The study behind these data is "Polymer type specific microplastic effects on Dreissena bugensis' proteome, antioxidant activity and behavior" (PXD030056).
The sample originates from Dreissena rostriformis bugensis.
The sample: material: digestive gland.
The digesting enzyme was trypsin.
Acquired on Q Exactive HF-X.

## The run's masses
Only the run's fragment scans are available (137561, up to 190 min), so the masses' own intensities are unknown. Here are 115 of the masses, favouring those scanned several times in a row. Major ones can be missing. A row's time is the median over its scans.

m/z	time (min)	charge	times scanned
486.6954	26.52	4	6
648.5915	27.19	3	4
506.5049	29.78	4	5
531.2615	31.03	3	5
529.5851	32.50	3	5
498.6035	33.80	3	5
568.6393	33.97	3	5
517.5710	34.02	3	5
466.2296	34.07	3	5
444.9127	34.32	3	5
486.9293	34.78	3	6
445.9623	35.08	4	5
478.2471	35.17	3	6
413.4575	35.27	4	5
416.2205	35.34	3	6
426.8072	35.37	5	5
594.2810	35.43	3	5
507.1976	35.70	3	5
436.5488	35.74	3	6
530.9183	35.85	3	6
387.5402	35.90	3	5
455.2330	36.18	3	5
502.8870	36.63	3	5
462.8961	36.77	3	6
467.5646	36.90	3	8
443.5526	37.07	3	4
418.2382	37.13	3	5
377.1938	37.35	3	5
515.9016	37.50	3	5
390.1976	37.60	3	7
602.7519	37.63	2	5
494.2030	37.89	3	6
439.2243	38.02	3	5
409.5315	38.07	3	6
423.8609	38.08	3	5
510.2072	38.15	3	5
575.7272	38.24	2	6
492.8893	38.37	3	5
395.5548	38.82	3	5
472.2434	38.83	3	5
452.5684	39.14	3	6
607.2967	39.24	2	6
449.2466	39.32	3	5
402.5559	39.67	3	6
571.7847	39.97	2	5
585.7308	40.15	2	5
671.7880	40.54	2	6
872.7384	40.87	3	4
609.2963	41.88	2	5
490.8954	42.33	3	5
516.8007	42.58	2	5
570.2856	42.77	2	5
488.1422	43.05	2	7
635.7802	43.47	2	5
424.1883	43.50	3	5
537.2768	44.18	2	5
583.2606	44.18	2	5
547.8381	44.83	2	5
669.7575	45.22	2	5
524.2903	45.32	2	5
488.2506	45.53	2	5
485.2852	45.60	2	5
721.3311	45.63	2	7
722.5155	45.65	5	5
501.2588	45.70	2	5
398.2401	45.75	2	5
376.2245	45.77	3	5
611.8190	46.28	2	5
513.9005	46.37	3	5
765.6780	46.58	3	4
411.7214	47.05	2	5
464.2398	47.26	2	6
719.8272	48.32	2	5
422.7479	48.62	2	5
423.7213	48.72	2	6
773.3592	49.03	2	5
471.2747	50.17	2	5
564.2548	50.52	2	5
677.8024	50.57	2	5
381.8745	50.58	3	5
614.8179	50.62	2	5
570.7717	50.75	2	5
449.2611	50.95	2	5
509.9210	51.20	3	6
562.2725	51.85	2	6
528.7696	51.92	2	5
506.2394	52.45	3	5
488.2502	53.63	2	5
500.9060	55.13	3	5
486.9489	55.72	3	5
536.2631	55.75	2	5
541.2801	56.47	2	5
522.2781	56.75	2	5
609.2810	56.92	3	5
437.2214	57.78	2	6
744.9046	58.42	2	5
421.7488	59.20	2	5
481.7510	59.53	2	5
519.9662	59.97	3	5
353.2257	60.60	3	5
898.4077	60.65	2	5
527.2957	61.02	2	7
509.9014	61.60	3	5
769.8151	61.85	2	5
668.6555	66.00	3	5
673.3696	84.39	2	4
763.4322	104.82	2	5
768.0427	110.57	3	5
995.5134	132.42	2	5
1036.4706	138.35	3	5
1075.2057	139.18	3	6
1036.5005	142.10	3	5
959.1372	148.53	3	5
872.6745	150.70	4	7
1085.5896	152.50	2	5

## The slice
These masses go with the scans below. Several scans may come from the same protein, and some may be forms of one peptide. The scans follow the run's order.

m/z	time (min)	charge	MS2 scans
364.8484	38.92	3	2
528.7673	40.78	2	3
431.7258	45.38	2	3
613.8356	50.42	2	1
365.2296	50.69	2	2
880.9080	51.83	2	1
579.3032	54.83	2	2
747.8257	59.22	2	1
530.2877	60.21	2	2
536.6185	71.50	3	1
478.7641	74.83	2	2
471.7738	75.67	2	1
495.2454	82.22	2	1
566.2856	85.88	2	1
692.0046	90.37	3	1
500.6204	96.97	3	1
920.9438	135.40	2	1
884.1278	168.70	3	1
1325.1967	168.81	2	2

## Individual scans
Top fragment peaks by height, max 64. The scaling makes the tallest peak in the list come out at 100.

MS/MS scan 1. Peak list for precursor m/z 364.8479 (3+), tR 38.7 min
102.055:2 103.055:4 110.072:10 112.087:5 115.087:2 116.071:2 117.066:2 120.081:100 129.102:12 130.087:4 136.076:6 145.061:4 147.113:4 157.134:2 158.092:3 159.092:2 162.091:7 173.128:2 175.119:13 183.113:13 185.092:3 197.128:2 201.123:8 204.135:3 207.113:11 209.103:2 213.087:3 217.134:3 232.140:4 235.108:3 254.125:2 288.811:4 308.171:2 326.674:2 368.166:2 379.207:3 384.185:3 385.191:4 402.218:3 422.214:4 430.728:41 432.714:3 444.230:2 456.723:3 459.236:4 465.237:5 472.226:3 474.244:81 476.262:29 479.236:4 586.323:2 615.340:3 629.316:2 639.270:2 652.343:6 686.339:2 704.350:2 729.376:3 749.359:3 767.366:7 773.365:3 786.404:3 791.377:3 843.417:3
Peak assignments:
y1 +K	147.113
y5	652.343
y5^2	326.674
y6 +D	767.366
y6^2	384.185
y7^2 +P	432.714
y7^3	288.811
y1-H2O	129.102
y1-NH3	130.087
y3-NH3^2	217.134
y6-H2O	749.359
a1	102.055
a2	201.123
Imm-R-NH3	112.087
Imm-F	120.081
Sequences that fit:
1) EVPDSDRFK (95%)

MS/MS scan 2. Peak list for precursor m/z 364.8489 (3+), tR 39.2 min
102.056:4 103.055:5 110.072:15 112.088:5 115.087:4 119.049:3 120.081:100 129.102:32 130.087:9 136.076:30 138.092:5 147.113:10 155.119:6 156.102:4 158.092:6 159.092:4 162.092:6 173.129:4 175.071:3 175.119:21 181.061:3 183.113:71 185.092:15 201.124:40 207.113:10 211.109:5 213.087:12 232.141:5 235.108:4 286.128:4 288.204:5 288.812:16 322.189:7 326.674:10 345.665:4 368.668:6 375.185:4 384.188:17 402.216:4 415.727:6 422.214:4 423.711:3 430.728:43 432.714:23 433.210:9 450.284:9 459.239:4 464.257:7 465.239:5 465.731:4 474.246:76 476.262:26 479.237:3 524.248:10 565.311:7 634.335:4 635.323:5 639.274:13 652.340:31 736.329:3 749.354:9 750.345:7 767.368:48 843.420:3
The same precursor as scan 1 and at about the same time. Shared peaks include scan 1's y1, y5, y5^2, y6, y6^2, y7^2 and y7^3.
Peak assignments:
y1 +K	147.113
y3 +RF	450.284
y4 +D	565.311
y5 +S	652.340
y5^2	326.674
y6 +D	767.368
y6^2	384.188
y7^2 +P	432.714
y7^3	288.812
y1-H2O	129.102
y1-NH3	130.087
y5-H2O	634.335
y6-H2O	749.354
y6-NH3	750.345
y6-H2O^2	375.185
y7-H2O^2	423.711
b2-H2O	211.109
a1	102.056
a2	201.124
Imm-R-NH3	112.088
Imm-F	120.081
Sequences that fit:
1) EVPDSDRFK (99%)

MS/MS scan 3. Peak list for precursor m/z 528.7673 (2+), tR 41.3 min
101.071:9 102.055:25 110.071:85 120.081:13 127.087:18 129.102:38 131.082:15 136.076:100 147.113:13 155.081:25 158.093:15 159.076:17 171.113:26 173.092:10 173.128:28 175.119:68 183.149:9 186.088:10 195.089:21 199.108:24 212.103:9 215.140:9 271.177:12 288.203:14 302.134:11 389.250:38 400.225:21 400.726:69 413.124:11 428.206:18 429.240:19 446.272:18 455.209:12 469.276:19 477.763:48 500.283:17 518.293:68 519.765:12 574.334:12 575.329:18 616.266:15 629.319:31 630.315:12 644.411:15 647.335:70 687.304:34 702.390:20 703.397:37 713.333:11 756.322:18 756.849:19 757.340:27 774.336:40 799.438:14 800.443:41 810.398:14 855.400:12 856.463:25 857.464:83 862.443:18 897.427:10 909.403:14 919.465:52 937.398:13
Peak assignments:
y1 +R	175.119
y4 +IAS	446.272
y6 +VV	644.411
y8 +CD	862.443
y9 +G	919.465
b2 +HG	195.089
b4 +CD	413.124
y1-NH3	158.093
y4-NH3	429.240
precursor-H2O^2	519.765
Imm-H	110.071
Sequences that fit:
1) HGCDVVIASR (99%)

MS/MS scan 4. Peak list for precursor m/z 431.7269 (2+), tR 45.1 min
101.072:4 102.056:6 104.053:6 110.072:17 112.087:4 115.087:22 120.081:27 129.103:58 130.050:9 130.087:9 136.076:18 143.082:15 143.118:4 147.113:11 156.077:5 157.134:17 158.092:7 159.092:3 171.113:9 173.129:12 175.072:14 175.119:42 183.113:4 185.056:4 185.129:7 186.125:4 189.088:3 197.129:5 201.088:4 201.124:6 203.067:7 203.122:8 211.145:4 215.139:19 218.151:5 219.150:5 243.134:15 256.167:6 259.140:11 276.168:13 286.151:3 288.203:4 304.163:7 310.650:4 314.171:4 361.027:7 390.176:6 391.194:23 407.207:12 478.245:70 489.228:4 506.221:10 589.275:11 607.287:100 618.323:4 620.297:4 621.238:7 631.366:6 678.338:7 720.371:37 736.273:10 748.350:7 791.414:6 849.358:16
Peak assignments:
y1 +R	175.119
y2 +T	276.168
y3 +M	407.207
y4 +A	478.245
y5 +E	607.287
y6 +I	720.371
y7 +A	791.414
b2 +AA	143.082
b3 +I	256.167
y1-NH3	158.092
y2-NH3	259.140
y5-H2O	589.275
a2	115.087
internal-AI-CO	157.134
internal-AI	185.129
internal-EA	201.088
internal-IE-CO	215.139
internal-IE	243.134
internal-AIE	314.171
Imm-E	102.056
Imm-M	104.053
Imm-R-NH3	112.087
Sequences that fit:
1) AAIEAMTR (99%)

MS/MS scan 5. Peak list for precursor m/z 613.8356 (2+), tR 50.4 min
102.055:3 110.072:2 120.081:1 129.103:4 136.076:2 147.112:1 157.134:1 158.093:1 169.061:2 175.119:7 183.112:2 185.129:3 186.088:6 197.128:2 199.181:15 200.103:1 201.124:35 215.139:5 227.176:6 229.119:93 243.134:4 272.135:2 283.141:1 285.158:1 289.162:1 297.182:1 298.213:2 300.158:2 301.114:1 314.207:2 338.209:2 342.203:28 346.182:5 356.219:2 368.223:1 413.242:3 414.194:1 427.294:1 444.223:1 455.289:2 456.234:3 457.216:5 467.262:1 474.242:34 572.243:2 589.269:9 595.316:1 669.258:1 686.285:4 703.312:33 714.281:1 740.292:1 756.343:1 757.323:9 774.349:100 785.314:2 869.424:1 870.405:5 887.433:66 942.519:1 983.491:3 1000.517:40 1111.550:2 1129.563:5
Peak assignments: none made
Sequences that fit: not identified
Several fragments fit a peptide of similar m/z: VEIIANDQGNR (2+), giving y1 175.119, b2 229.119, y2 289.162, b3 342.203, y3 346.182, b4 455.289, y4 474.242, y5 589.269, y6 703.312, y7 774.349, y8 887.433, y9 1000.517, y10 1129.563

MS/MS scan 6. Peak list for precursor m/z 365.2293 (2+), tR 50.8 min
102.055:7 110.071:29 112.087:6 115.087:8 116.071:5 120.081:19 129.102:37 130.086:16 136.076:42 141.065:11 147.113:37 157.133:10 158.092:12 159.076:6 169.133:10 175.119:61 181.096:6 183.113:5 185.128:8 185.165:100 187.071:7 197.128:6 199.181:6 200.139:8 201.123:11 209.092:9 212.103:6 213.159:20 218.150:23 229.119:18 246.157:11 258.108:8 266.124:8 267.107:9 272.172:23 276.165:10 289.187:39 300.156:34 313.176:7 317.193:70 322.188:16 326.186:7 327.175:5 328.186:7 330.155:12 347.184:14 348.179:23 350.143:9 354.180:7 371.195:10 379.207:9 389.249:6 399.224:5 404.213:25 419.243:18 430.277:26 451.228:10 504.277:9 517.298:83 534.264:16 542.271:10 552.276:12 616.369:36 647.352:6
Peak assignments: none made
Sequences that fit: not identified

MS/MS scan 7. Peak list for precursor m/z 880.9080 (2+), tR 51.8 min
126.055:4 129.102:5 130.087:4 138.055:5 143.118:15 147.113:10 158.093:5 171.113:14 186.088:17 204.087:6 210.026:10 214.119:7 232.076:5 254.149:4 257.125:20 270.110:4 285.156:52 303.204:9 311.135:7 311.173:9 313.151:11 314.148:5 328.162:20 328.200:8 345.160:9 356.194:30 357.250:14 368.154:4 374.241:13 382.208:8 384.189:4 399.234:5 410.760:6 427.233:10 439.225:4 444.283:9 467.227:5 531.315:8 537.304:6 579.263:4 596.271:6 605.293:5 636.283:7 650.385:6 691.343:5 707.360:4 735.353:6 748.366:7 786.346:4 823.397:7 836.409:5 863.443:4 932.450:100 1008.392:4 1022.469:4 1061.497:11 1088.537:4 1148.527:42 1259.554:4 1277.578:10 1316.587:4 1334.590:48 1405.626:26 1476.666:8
Peak assignments:
y1 +K	147.113
y3 +PI	357.250
y4 +S	444.283
y5 +S	531.315
y6 +C(cam)	691.343
y7 +G	748.366
y9 +PS	932.450
y10 +E	1061.497
y11 +S	1148.527
y12 +E	1277.578
y13 +G	1334.590
y14 +A	1405.626
y15 +A	1476.666
b2 +AV	171.113
b3 +N	285.156
b4 +A	356.194
b5 +A	427.233
y1-H2O	129.102
y1-NH3	130.087
y12-H2O	1259.554
y13-H2O	1316.587
b6-NH3	467.227
b7-NH3	596.271
a2	143.118
a4	328.200
a5	399.234
internal-NA-CO	158.093
internal-NA	186.088
internal-VN	214.119
internal-NAA	257.125
internal-NAAG	314.148
Sequences that fit:
1) AVNAAGESEPSGC(cam)SSPIK (99%)

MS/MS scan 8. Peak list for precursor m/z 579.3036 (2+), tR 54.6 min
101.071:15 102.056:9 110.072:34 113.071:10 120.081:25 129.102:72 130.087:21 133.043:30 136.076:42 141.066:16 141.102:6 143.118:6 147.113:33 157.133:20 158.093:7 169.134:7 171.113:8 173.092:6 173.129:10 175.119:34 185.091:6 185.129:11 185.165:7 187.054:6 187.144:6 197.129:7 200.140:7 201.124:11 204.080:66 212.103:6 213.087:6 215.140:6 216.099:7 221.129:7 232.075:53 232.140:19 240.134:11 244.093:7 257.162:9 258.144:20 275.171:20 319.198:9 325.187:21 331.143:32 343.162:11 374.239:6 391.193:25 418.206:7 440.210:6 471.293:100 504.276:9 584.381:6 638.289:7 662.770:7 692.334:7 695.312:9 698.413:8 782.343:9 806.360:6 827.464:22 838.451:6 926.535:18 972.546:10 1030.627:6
Peak assignments:
y1 +K	147.113
y2 +Q	275.171
y3 +V	374.239
y4 +P	471.293
y5 +I	584.381
y6 +N	698.413
y7 +E	827.464
y8 +V	926.535
b2 +C(cam)A	232.075
b3 +V	331.143
y1-H2O	129.102
y1-NH3	130.087
y2-H2O	257.162
y2-NH3	258.144
a1	133.043
a2	204.080
internal-AV-CO	143.118
internal-PV-CO	169.134
internal-AV	171.113
internal-PV	197.129
internal-EN-CO	216.099
internal-EN	244.093
internal-NIP	325.187
internal-VEN	343.162
Imm-Q	101.071
Imm-E	102.056
Sequences that fit:
1) C(cam)AVENIPVQK (99%)

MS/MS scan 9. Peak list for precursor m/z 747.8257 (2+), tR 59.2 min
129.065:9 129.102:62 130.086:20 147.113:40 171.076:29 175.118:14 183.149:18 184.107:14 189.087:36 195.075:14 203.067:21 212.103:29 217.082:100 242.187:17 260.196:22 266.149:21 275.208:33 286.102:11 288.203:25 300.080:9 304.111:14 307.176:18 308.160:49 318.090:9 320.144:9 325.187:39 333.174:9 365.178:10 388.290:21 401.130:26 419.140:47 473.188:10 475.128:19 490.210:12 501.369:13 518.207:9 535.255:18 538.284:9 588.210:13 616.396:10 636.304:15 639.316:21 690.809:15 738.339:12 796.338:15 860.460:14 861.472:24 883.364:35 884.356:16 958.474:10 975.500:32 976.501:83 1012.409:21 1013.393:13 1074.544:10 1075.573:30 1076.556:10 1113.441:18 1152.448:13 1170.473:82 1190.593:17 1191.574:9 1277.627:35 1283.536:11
Peak assignments:
y1 +K	147.113
y2 +L	260.196
y4 +C(cam)D	535.255
y5 +T	636.304
y6 +C(cam)	796.338
y7 +S	883.364
y8 +E	1012.409
y9 +T	1113.441
y10 +G	1170.473
y12^2 +PL	690.809
b2 +NP	212.103
b3 +L	325.187
y1-H2O	129.102
y1-NH3	130.086
y2-H2O	242.187
b2-NH3	195.075
b3-H2O	307.176
b3-NH3	308.160
b4-NH3	365.178
a2	184.107
Sequences that fit:
1) NPLGTESC(cam)TC(cam)DLK (90%)
Probably co-isolated: TDSDVDEDDILKK (2+), giving b2 217.082, y2 275.208, b3 304.111, y3 388.290, b4 419.140, b5 518.207, y8 975.500

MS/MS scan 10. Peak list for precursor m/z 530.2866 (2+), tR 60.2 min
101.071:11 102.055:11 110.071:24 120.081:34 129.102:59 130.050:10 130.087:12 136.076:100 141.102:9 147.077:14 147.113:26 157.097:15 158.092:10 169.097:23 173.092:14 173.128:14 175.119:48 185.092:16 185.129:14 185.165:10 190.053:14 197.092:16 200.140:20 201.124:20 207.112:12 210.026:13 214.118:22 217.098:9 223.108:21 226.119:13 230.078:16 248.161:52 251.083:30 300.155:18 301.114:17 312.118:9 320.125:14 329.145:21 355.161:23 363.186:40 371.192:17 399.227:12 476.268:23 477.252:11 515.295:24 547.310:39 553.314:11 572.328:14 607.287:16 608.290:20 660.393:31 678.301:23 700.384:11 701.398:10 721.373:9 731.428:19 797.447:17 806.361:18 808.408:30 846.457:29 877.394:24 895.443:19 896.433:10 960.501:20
Peak assignments:
y1 +K	147.113
y2 +T	248.161
y3 +D	363.186
y4 +I	476.268
y5 +A	547.310
y6 +L	660.393
y7 +A	731.428
y8 +D	846.457
y9 +N	960.501
b2 +VN	214.118
b3 +D	329.145
y1-H2O	129.102
y1-NH3	130.087
b2-NH3	197.092
b3-NH3	312.118
b9-NH3	896.433
internal-DAL	300.155
internal-NDA	301.114
internal-DALA	371.192
Sequences that fit:
1) VNDALAIDTK (99%)

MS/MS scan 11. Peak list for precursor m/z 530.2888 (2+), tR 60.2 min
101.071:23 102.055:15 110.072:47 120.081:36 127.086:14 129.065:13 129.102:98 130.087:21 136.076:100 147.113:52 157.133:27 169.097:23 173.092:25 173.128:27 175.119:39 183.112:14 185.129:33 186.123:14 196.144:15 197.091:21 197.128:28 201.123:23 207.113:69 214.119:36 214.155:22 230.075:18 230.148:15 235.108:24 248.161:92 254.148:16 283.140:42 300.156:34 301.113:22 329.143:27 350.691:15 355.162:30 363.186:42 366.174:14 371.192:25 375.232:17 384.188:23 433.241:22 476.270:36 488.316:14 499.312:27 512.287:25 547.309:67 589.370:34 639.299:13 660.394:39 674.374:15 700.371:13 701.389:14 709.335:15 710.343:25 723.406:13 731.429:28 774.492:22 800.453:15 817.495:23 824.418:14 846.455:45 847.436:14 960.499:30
Same precursor as scan 10 and at about the same time. The peaks in common include scan 10's y2, y3, y4, y5, y6, y7, y8 and y9.
Peak assignments:
y1 +K	147.113
y2 +T	248.161
y3 +D	363.186
y4 +I	476.270
y5 +A	547.309
y6 +L	660.394
y7 +A	731.429
y8 +D	846.455
y9 +N	960.499
b2 +VN	214.119
b3 +D	329.143
y1-H2O	129.102
y1-NH3	130.087
y2-H2O	230.148
b2-NH3	197.091
a2	186.123
internal-DAL	300.156
internal-NDA	301.113
internal-DALA	371.192
Sequences that fit:
1) VNDALAIDTK (99%)

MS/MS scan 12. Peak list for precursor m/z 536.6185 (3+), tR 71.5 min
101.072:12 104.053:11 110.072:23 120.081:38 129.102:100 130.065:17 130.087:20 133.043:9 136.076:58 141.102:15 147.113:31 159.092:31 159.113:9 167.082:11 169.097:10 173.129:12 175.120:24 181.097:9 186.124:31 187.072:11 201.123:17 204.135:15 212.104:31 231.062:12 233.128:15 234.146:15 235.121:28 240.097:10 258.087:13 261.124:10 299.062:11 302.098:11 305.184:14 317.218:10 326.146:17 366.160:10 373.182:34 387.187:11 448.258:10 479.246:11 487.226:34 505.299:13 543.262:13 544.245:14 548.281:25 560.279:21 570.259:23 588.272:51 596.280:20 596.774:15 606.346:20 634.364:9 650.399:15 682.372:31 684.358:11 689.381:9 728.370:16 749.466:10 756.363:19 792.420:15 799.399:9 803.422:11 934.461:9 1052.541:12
Peak assignments:
y1 +K	147.113
y2 +S	234.146
y3 +A	305.184
y5 +TV	505.299
y6 +T	606.346
y7 +W	792.420
y9 +PY	1052.541
y1-H2O	129.102
y1-NH3	130.087
b2-H2O	240.097
b7-NH3	799.399
a1	101.072
Imm-Y	136.076
Imm-W	159.092
Sequences that fit:
1) QELGKPYWTTVASK (99%)

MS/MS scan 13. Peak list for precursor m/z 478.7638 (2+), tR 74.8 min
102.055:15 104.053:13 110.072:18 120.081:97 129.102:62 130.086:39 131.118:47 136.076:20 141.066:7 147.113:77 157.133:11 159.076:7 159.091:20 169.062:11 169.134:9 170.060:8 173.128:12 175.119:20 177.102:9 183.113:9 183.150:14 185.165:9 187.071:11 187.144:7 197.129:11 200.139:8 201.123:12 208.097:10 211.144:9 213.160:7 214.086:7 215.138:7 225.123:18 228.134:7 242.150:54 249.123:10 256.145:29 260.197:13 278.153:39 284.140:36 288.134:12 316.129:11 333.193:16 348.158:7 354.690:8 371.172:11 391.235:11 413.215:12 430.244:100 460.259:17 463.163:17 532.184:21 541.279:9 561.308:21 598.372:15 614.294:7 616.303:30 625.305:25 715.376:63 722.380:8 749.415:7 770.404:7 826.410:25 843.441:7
Peak assignments:
y1 +K	147.113
y2 +W	333.193
y3 +P	430.244
y5 +GE	616.303
y6 +V	715.376
y7 +Q	843.441
b2 +LQ	242.150
y1-H2O	129.102
y1-NH3	130.086
y3-NH3	413.215
y4-H2O	541.279
y7-NH3	826.410
b2-NH3	225.123
Imm-E	102.055
Imm-W	159.091
Sequences that fit:
1) LQVGEPWK (95%)

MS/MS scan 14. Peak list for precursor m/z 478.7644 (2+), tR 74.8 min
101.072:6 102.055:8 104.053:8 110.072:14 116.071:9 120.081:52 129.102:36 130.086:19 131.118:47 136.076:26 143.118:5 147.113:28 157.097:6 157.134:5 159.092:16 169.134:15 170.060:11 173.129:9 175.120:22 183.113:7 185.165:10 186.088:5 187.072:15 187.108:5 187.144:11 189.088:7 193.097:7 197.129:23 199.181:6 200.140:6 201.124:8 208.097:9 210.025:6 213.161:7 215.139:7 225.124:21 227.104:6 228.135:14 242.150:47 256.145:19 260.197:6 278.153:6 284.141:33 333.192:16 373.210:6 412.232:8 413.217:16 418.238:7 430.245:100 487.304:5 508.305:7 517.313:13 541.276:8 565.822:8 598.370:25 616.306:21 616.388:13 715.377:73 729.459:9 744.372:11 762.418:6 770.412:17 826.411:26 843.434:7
Same precursor as scan 13 and at about the same time. The peaks in common include that scan's b2, y1, y2, y3, y5, y6 and y7.
Peak assignments:
y1 +K	147.113
y2 +W	333.192
y3 +P	430.245
y5 +GE	616.306
y6 +V	715.377
y7 +Q	843.434
b2 +LQ	242.150
y1-H2O	129.102
y1-NH3	130.086
y3-H2O	412.232
y3-NH3	413.217
y4-H2O	541.276
y7-NH3	826.411
b2-NH3	225.124
Imm-Q	101.072
Imm-E	102.055
Imm-W	159.092
Sequences that fit:
1) LQVGEPWK (98%)

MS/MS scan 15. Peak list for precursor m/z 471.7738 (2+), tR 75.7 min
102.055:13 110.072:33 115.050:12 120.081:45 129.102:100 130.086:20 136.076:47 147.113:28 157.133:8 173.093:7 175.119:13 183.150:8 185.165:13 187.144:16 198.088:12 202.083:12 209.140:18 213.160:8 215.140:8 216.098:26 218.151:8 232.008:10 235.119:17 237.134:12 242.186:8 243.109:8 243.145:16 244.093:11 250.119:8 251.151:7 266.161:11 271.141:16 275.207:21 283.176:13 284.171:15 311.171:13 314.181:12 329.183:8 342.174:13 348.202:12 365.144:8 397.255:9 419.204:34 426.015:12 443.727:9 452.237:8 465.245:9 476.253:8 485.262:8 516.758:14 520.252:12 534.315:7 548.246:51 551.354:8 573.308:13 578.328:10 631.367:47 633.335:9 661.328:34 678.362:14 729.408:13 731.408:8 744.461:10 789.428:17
Peak assignments:
y1 +K	147.113
y2 +A	218.151
b2 +HV	237.134
b4 +LD	465.245
b5 +I	578.328
y1-H2O	129.102
y1-NH3	130.086
a2	209.140
Imm-H	110.072
Imm-F	120.081
Sequences that fit:
1) HVLDIFAK (95%)

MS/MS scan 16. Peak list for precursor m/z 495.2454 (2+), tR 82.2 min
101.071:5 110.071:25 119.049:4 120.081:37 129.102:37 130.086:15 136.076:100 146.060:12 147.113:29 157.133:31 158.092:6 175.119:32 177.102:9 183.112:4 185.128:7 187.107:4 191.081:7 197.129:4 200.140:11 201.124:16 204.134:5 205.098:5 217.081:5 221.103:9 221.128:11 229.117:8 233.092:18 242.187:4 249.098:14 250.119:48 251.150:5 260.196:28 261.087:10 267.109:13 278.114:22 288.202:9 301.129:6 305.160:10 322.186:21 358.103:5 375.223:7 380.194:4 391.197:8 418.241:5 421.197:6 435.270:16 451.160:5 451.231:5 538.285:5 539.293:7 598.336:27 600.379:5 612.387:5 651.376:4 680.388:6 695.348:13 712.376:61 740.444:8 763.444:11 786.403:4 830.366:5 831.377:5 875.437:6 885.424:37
Peak assignments:
y1 +R	175.119
y2 +F	322.186
y3 +L	435.270
y4 +Y	598.336
y5 +N	712.376
y6 +Y	875.437
b2 +NY	278.114
y1-NH3	158.092
y2-NH3	305.160
y3-NH3	418.241
y5-NH3	695.348
b2-NH3	261.087
a2	250.119
internal-NYL	391.197
Imm-F	120.081
Imm-Y	136.076
Sequences that fit:
1) NYNYLFR (99%)

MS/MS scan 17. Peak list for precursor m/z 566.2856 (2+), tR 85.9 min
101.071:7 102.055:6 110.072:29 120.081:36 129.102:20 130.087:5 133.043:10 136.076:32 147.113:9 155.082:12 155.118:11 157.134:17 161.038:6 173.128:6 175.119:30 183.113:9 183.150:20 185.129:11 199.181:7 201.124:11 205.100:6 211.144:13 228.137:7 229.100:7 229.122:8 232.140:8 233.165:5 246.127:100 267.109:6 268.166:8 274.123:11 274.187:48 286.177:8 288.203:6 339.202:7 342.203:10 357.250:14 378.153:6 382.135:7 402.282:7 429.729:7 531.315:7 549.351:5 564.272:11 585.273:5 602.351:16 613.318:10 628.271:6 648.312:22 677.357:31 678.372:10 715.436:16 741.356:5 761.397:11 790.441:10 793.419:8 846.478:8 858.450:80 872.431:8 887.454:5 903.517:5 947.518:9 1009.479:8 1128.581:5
Peak assignments:
y1 +R	175.119
y2 +V	274.187
y5 +QMD	648.312
y6 +L	761.397
y7 +P	858.450
y7^2	429.729
b2 +C(cam)L	274.123
a1	133.043
a2	246.127
internal-PLQ	339.202
internal-PLQMD	585.273
Imm-Q	101.071
Sequences that fit:
1) C(cam)LPLQMDVR (99%)

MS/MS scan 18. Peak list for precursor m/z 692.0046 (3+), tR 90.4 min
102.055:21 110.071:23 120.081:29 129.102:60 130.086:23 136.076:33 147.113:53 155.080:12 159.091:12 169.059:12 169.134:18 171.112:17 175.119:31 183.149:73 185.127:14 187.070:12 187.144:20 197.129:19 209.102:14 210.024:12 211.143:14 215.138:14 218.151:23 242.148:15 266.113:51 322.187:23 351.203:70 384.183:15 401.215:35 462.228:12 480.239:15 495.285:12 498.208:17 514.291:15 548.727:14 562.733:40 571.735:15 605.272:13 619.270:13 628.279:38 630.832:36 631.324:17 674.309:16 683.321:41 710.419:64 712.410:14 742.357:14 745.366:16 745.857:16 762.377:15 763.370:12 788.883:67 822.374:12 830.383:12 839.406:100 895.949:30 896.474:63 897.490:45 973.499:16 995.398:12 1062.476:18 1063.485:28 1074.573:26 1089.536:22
Peak assignments:
y1 +K	147.113
y2 +A	218.151
y9	1074.573
y10^2 +W	630.832
y12^2 +ND	745.366
y13^2 +S	788.883
y14^2 +T	839.406
y15^2 +L	895.949
b2 +EG	187.070
y1-H2O	129.102
y1-NH3	130.086
b2-H2O	169.059
b3-H2O	266.113
a1	102.055
internal-WTL	401.215
Imm-W	159.091
Sequences that fit:
1) EGPLTSNDWTLDREEIAK (99%)

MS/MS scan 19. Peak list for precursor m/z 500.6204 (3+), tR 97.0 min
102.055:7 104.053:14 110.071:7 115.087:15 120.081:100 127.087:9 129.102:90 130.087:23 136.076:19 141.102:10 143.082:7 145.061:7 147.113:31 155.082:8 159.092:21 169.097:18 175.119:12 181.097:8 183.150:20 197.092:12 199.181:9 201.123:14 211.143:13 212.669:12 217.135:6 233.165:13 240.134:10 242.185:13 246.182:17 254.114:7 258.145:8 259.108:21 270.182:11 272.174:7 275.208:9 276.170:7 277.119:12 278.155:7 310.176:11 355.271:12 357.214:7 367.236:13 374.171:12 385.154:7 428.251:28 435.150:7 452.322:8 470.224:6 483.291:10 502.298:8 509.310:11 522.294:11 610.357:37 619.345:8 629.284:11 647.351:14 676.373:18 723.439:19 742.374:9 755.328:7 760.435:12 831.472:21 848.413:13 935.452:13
Peak assignments:
y1 +K	147.113
y2 +V	246.182
y4 +FE	522.294
y5 +P	619.345
y5^2	310.176
y6 +G	676.373
y8 +GD	848.413
y9 +S	935.452
b2 +LK	242.185
b3 +I	355.271
b4 +P	452.322
y1-H2O	129.102
y1-NH3	130.087
y3-H2O	357.214
internal-LSG-H2O	240.134
internal-LSG	258.145
internal-PFE	374.171
internal-PLSGD	470.224
Imm-E	102.055
Imm-F	120.081
Sequences that fit:
1) LKIPLSGDGPFEVK (99%)

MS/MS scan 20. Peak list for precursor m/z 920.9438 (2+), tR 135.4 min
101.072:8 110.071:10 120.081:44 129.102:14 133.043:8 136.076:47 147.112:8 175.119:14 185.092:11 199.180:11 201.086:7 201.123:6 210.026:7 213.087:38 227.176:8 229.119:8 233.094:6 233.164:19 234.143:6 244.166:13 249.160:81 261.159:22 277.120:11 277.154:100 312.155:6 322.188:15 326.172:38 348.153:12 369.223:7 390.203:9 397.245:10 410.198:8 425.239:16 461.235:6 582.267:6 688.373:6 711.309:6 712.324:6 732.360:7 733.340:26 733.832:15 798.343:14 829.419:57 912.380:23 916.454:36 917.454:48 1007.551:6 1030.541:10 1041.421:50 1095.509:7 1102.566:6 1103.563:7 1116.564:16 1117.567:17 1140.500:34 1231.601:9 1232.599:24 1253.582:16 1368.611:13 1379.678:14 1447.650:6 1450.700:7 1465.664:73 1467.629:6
Peak assignments:
y1 +R	175.119
y2 +F	322.188
y4 +ME	582.267
y5 +E	711.309
y6 +S	798.343
y7 +N	912.380
y8 +E	1041.421
y9 +V	1140.500
y10 +L	1253.582
y11 +D	1368.611
y12 +P	1465.664
y12^2	733.340
b2 +YL	277.154
y12-H2O	1447.650
a2	249.160
internal-PD-CO	185.092
internal-DL-CO	201.123
internal-PD	213.087
internal-DL	229.119
internal-EF	277.120
internal-VPD	312.155
internal-PDL	326.172
internal-LVPD	425.239
Imm-F	120.081
Imm-Y	136.076
Sequences that fit:
1) YLVPDLVENSEMEFR (99%)

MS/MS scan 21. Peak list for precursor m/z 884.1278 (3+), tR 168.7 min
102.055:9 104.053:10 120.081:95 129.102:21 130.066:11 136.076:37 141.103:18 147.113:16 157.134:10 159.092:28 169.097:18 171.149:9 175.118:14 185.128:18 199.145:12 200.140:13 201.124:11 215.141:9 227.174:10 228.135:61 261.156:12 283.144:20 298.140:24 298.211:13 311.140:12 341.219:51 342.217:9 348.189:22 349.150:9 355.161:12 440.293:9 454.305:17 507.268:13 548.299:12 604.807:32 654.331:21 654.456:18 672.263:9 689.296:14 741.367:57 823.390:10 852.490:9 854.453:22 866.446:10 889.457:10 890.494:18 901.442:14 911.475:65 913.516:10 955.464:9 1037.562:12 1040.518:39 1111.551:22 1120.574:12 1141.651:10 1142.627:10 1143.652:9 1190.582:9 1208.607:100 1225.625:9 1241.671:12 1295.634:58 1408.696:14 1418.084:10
Peak assignments:
y1 +R	175.118
y4 +NAF	507.268
y5 +F	654.331
y6 +S	741.367
y7 +L	854.453
y8 +G	911.475
y9 +E	1040.518
y10 +A	1111.551
y11 +P	1208.607
y11^2	604.807
y12 +S	1295.634
b2 +IN	228.135
b3 +I	341.219
b4 +L	454.305
b8	852.490
b12	1241.671
y11-H2O	1190.582
a2	200.140
internal-PA-CO	141.103
internal-PA	169.097
internal-LS	201.124
internal-IL	227.174
internal-PAE	298.140
internal-FLS	348.189
internal-SFN	349.150
internal-PAEG	355.161
Imm-E	102.055
Imm-F	120.081
Sequences that fit:
1) INILVNNAAGNFLSPAEGLSFNAFR selected as M+1 (60%)
2) INILVNNAAGN(deam)FLSPAEGLSFNAFR (30%)
3) INILVN(deam)NAAGNFLSPAEGLSFNAFR (5%)
4) INILVNN(deam)AAGNFLSPAEGLSFNAFR (5%)
The extra dalton could be deamidation or an isotope peak.

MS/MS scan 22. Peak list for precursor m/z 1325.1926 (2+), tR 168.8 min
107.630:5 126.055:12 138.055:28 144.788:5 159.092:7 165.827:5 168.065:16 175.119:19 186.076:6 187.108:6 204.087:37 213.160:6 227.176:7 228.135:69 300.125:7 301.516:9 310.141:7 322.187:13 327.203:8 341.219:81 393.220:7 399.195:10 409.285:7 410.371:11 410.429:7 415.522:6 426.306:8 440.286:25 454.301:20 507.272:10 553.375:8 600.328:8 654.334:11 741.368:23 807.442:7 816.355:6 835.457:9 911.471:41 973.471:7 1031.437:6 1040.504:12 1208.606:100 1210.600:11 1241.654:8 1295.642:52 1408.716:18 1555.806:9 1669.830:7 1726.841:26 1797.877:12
Peak assignments:
y1 +R	175.119
y2 +F	322.187
y3 +A	393.220
y4 +N	507.272
y5 +F	654.334
y6 +S	741.368
y8 +GL	911.471
y9 +E	1040.504
y11 +PA	1208.606
y12 +S	1295.642
y13 +L	1408.716
y14 +F	1555.806
y15 +N	1669.830
y16 +G	1726.841
y17 +A	1797.877
b2 +IN	228.135
b3 +I	341.219
b4 +L	454.301
b5 +V	553.375
b12	1241.654
b8-NH3	835.457
a4	426.306
internal-LV	213.160
internal-IL	227.176
internal-LVN	327.203
internal-VNNA	399.195
internal-NILV	440.286
Sequences that fit:
1) INILVNNAAGNFLSPAEGLSFNAFR (99%)

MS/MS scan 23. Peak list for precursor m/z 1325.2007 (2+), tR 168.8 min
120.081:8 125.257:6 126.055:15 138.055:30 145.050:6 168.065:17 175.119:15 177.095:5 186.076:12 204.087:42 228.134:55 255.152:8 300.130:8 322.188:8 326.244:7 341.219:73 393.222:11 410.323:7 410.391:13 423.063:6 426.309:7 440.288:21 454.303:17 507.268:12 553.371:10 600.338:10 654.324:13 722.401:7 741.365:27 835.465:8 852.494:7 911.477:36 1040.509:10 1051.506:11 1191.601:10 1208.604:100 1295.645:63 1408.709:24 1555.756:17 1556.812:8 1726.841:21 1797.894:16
The same precursor as scan 22 and at about the same time. The peaks in common include that scan's y6, y8, y9, y11, y12, y13, y16 and y17.
Peak assignments:
y1 +R	175.119
y2 +F	322.188
y3 +A	393.222
y4 +N	507.268
y6 +SF	741.365
y8 +GL	911.477
y9 +E	1040.509
y11 +PA	1208.604
y12 +S	1295.645
y13 +L	1408.709
y16 +GNF	1726.841
y17 +A	1797.894
b2 +IN	228.134
b3 +I	341.219
b4 +L	454.303
b5 +V	553.371
b8 +NNA	852.494
b8-NH3	835.465
a4	426.309
internal-NNA	300.130
internal-ILV	326.244
internal-NILV	440.288
Imm-F	120.081
Sequences that fit:
1) INILVNNAAGNFLSPAEGLSFNAFR (90%)

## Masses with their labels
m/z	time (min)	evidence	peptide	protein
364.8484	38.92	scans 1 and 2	EVPDSDRFK	non-specific serine/threonine protein kinase (A0A9D4MKL8)
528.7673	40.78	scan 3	HGCDVVIASR	Peroxisomal 2,4-dienoyl-CoA reductase [(3E)-enoyl-CoA-producing] (A0A9D4LMM0)
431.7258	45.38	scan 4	AAIEAMTR	Peroxisomal 2,4-dienoyl-CoA reductase [(3E)-enoyl-CoA-producing] (A0A9D4LMM0)
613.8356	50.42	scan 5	unknown	-
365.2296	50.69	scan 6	unknown	-
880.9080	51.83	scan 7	AVNAAGESEPSGC(cam)SSPIK	non-specific serine/threonine protein kinase (A0A9D4MKL8)
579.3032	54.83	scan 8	C(cam)AVENIPVQK	Uncharacterized protein (A0A9D4J1D9)
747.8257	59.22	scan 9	NPLGTESC(cam)TC(cam)DLK	non-specific serine/threonine protein kinase (A0A9D4MKL8)
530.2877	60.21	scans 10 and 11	VNDALAIDTK	non-specific serine/threonine protein kinase (A0A9D4MKL8)
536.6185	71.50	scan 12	QELGKPYWTTVASK	non-specific serine/threonine protein kinase (A0A9D4MKL8)
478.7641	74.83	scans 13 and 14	LQVGEPWK	non-specific serine/threonine protein kinase (A0A9D4MKL8)
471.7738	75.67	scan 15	HVLDIFAK	Aminotransferase class I/classII large domain-containing protein (A0A9D4FMR8)
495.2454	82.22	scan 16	NYNYLFR	Peroxisomal 2,4-dienoyl-CoA reductase [(3E)-enoyl-CoA-producing] (A0A9D4LMM0)
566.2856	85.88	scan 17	C(cam)LPLQMDVR	Peroxisomal 2,4-dienoyl-CoA reductase [(3E)-enoyl-CoA-producing] (A0A9D4LMM0)
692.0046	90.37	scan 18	EGPLTSNDWTLDREEIAK	Aminotransferase class I/classII large domain-containing protein (A0A9D4FMR8)
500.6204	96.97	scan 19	LKIPLSGDGPFEVK	non-specific serine/threonine protein kinase (A0A9D4MKL8)
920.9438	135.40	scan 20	YLVPDLVENSEMEFR	non-specific serine/threonine protein kinase (A0A9D4MKL8)
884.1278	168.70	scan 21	INILVNNAAGNFLSPAEGLSFNAFR selected as M+1 (uncertain)	Peroxisomal 2,4-dienoyl-CoA reductase [(3E)-enoyl-CoA-producing] (A0A9D4LMM0)
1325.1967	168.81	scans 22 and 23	INILVNNAAGNFLSPAEGLSFNAFR	Peroxisomal 2,4-dienoyl-CoA reductase [(3E)-enoyl-CoA-producing] (A0A9D4LMM0)

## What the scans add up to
- Scans 1, 2, 7, 9, 10, 11, 12, 13, 14, 19 and 20: 8 peptides of non-specific serine/threonine protein kinase (DPMN_000993, A0A9D4MKL8, Dreissena polymorpha). These scans cover residues 2344-2368, 2371-2388, 2474-2486, 2502-2523, 2530-2538 and 2624-2637 of its 2639 residues.
- Scans 3, 4, 16, 17, 21, 22 and 23: 5 peptides of Peroxisomal 2,4-dienoyl-CoA reductase [(3E)-enoyl-CoA-producing] (DPMN_023624, A0A9D4LMM0, Dreissena polymorpha). These scans cover residues 13-19, 48-57, 77-85, 104-128 and 180-187 of its 288 residues.
- Scans 15 and 18: 2 peptides of Aminotransferase class I/classII large domain-containing protein (DPMN_152896, A0A9D4FMR8, Dreissena polymorpha). These scans cover residues 46-53 and 152-169 of its 426 residues.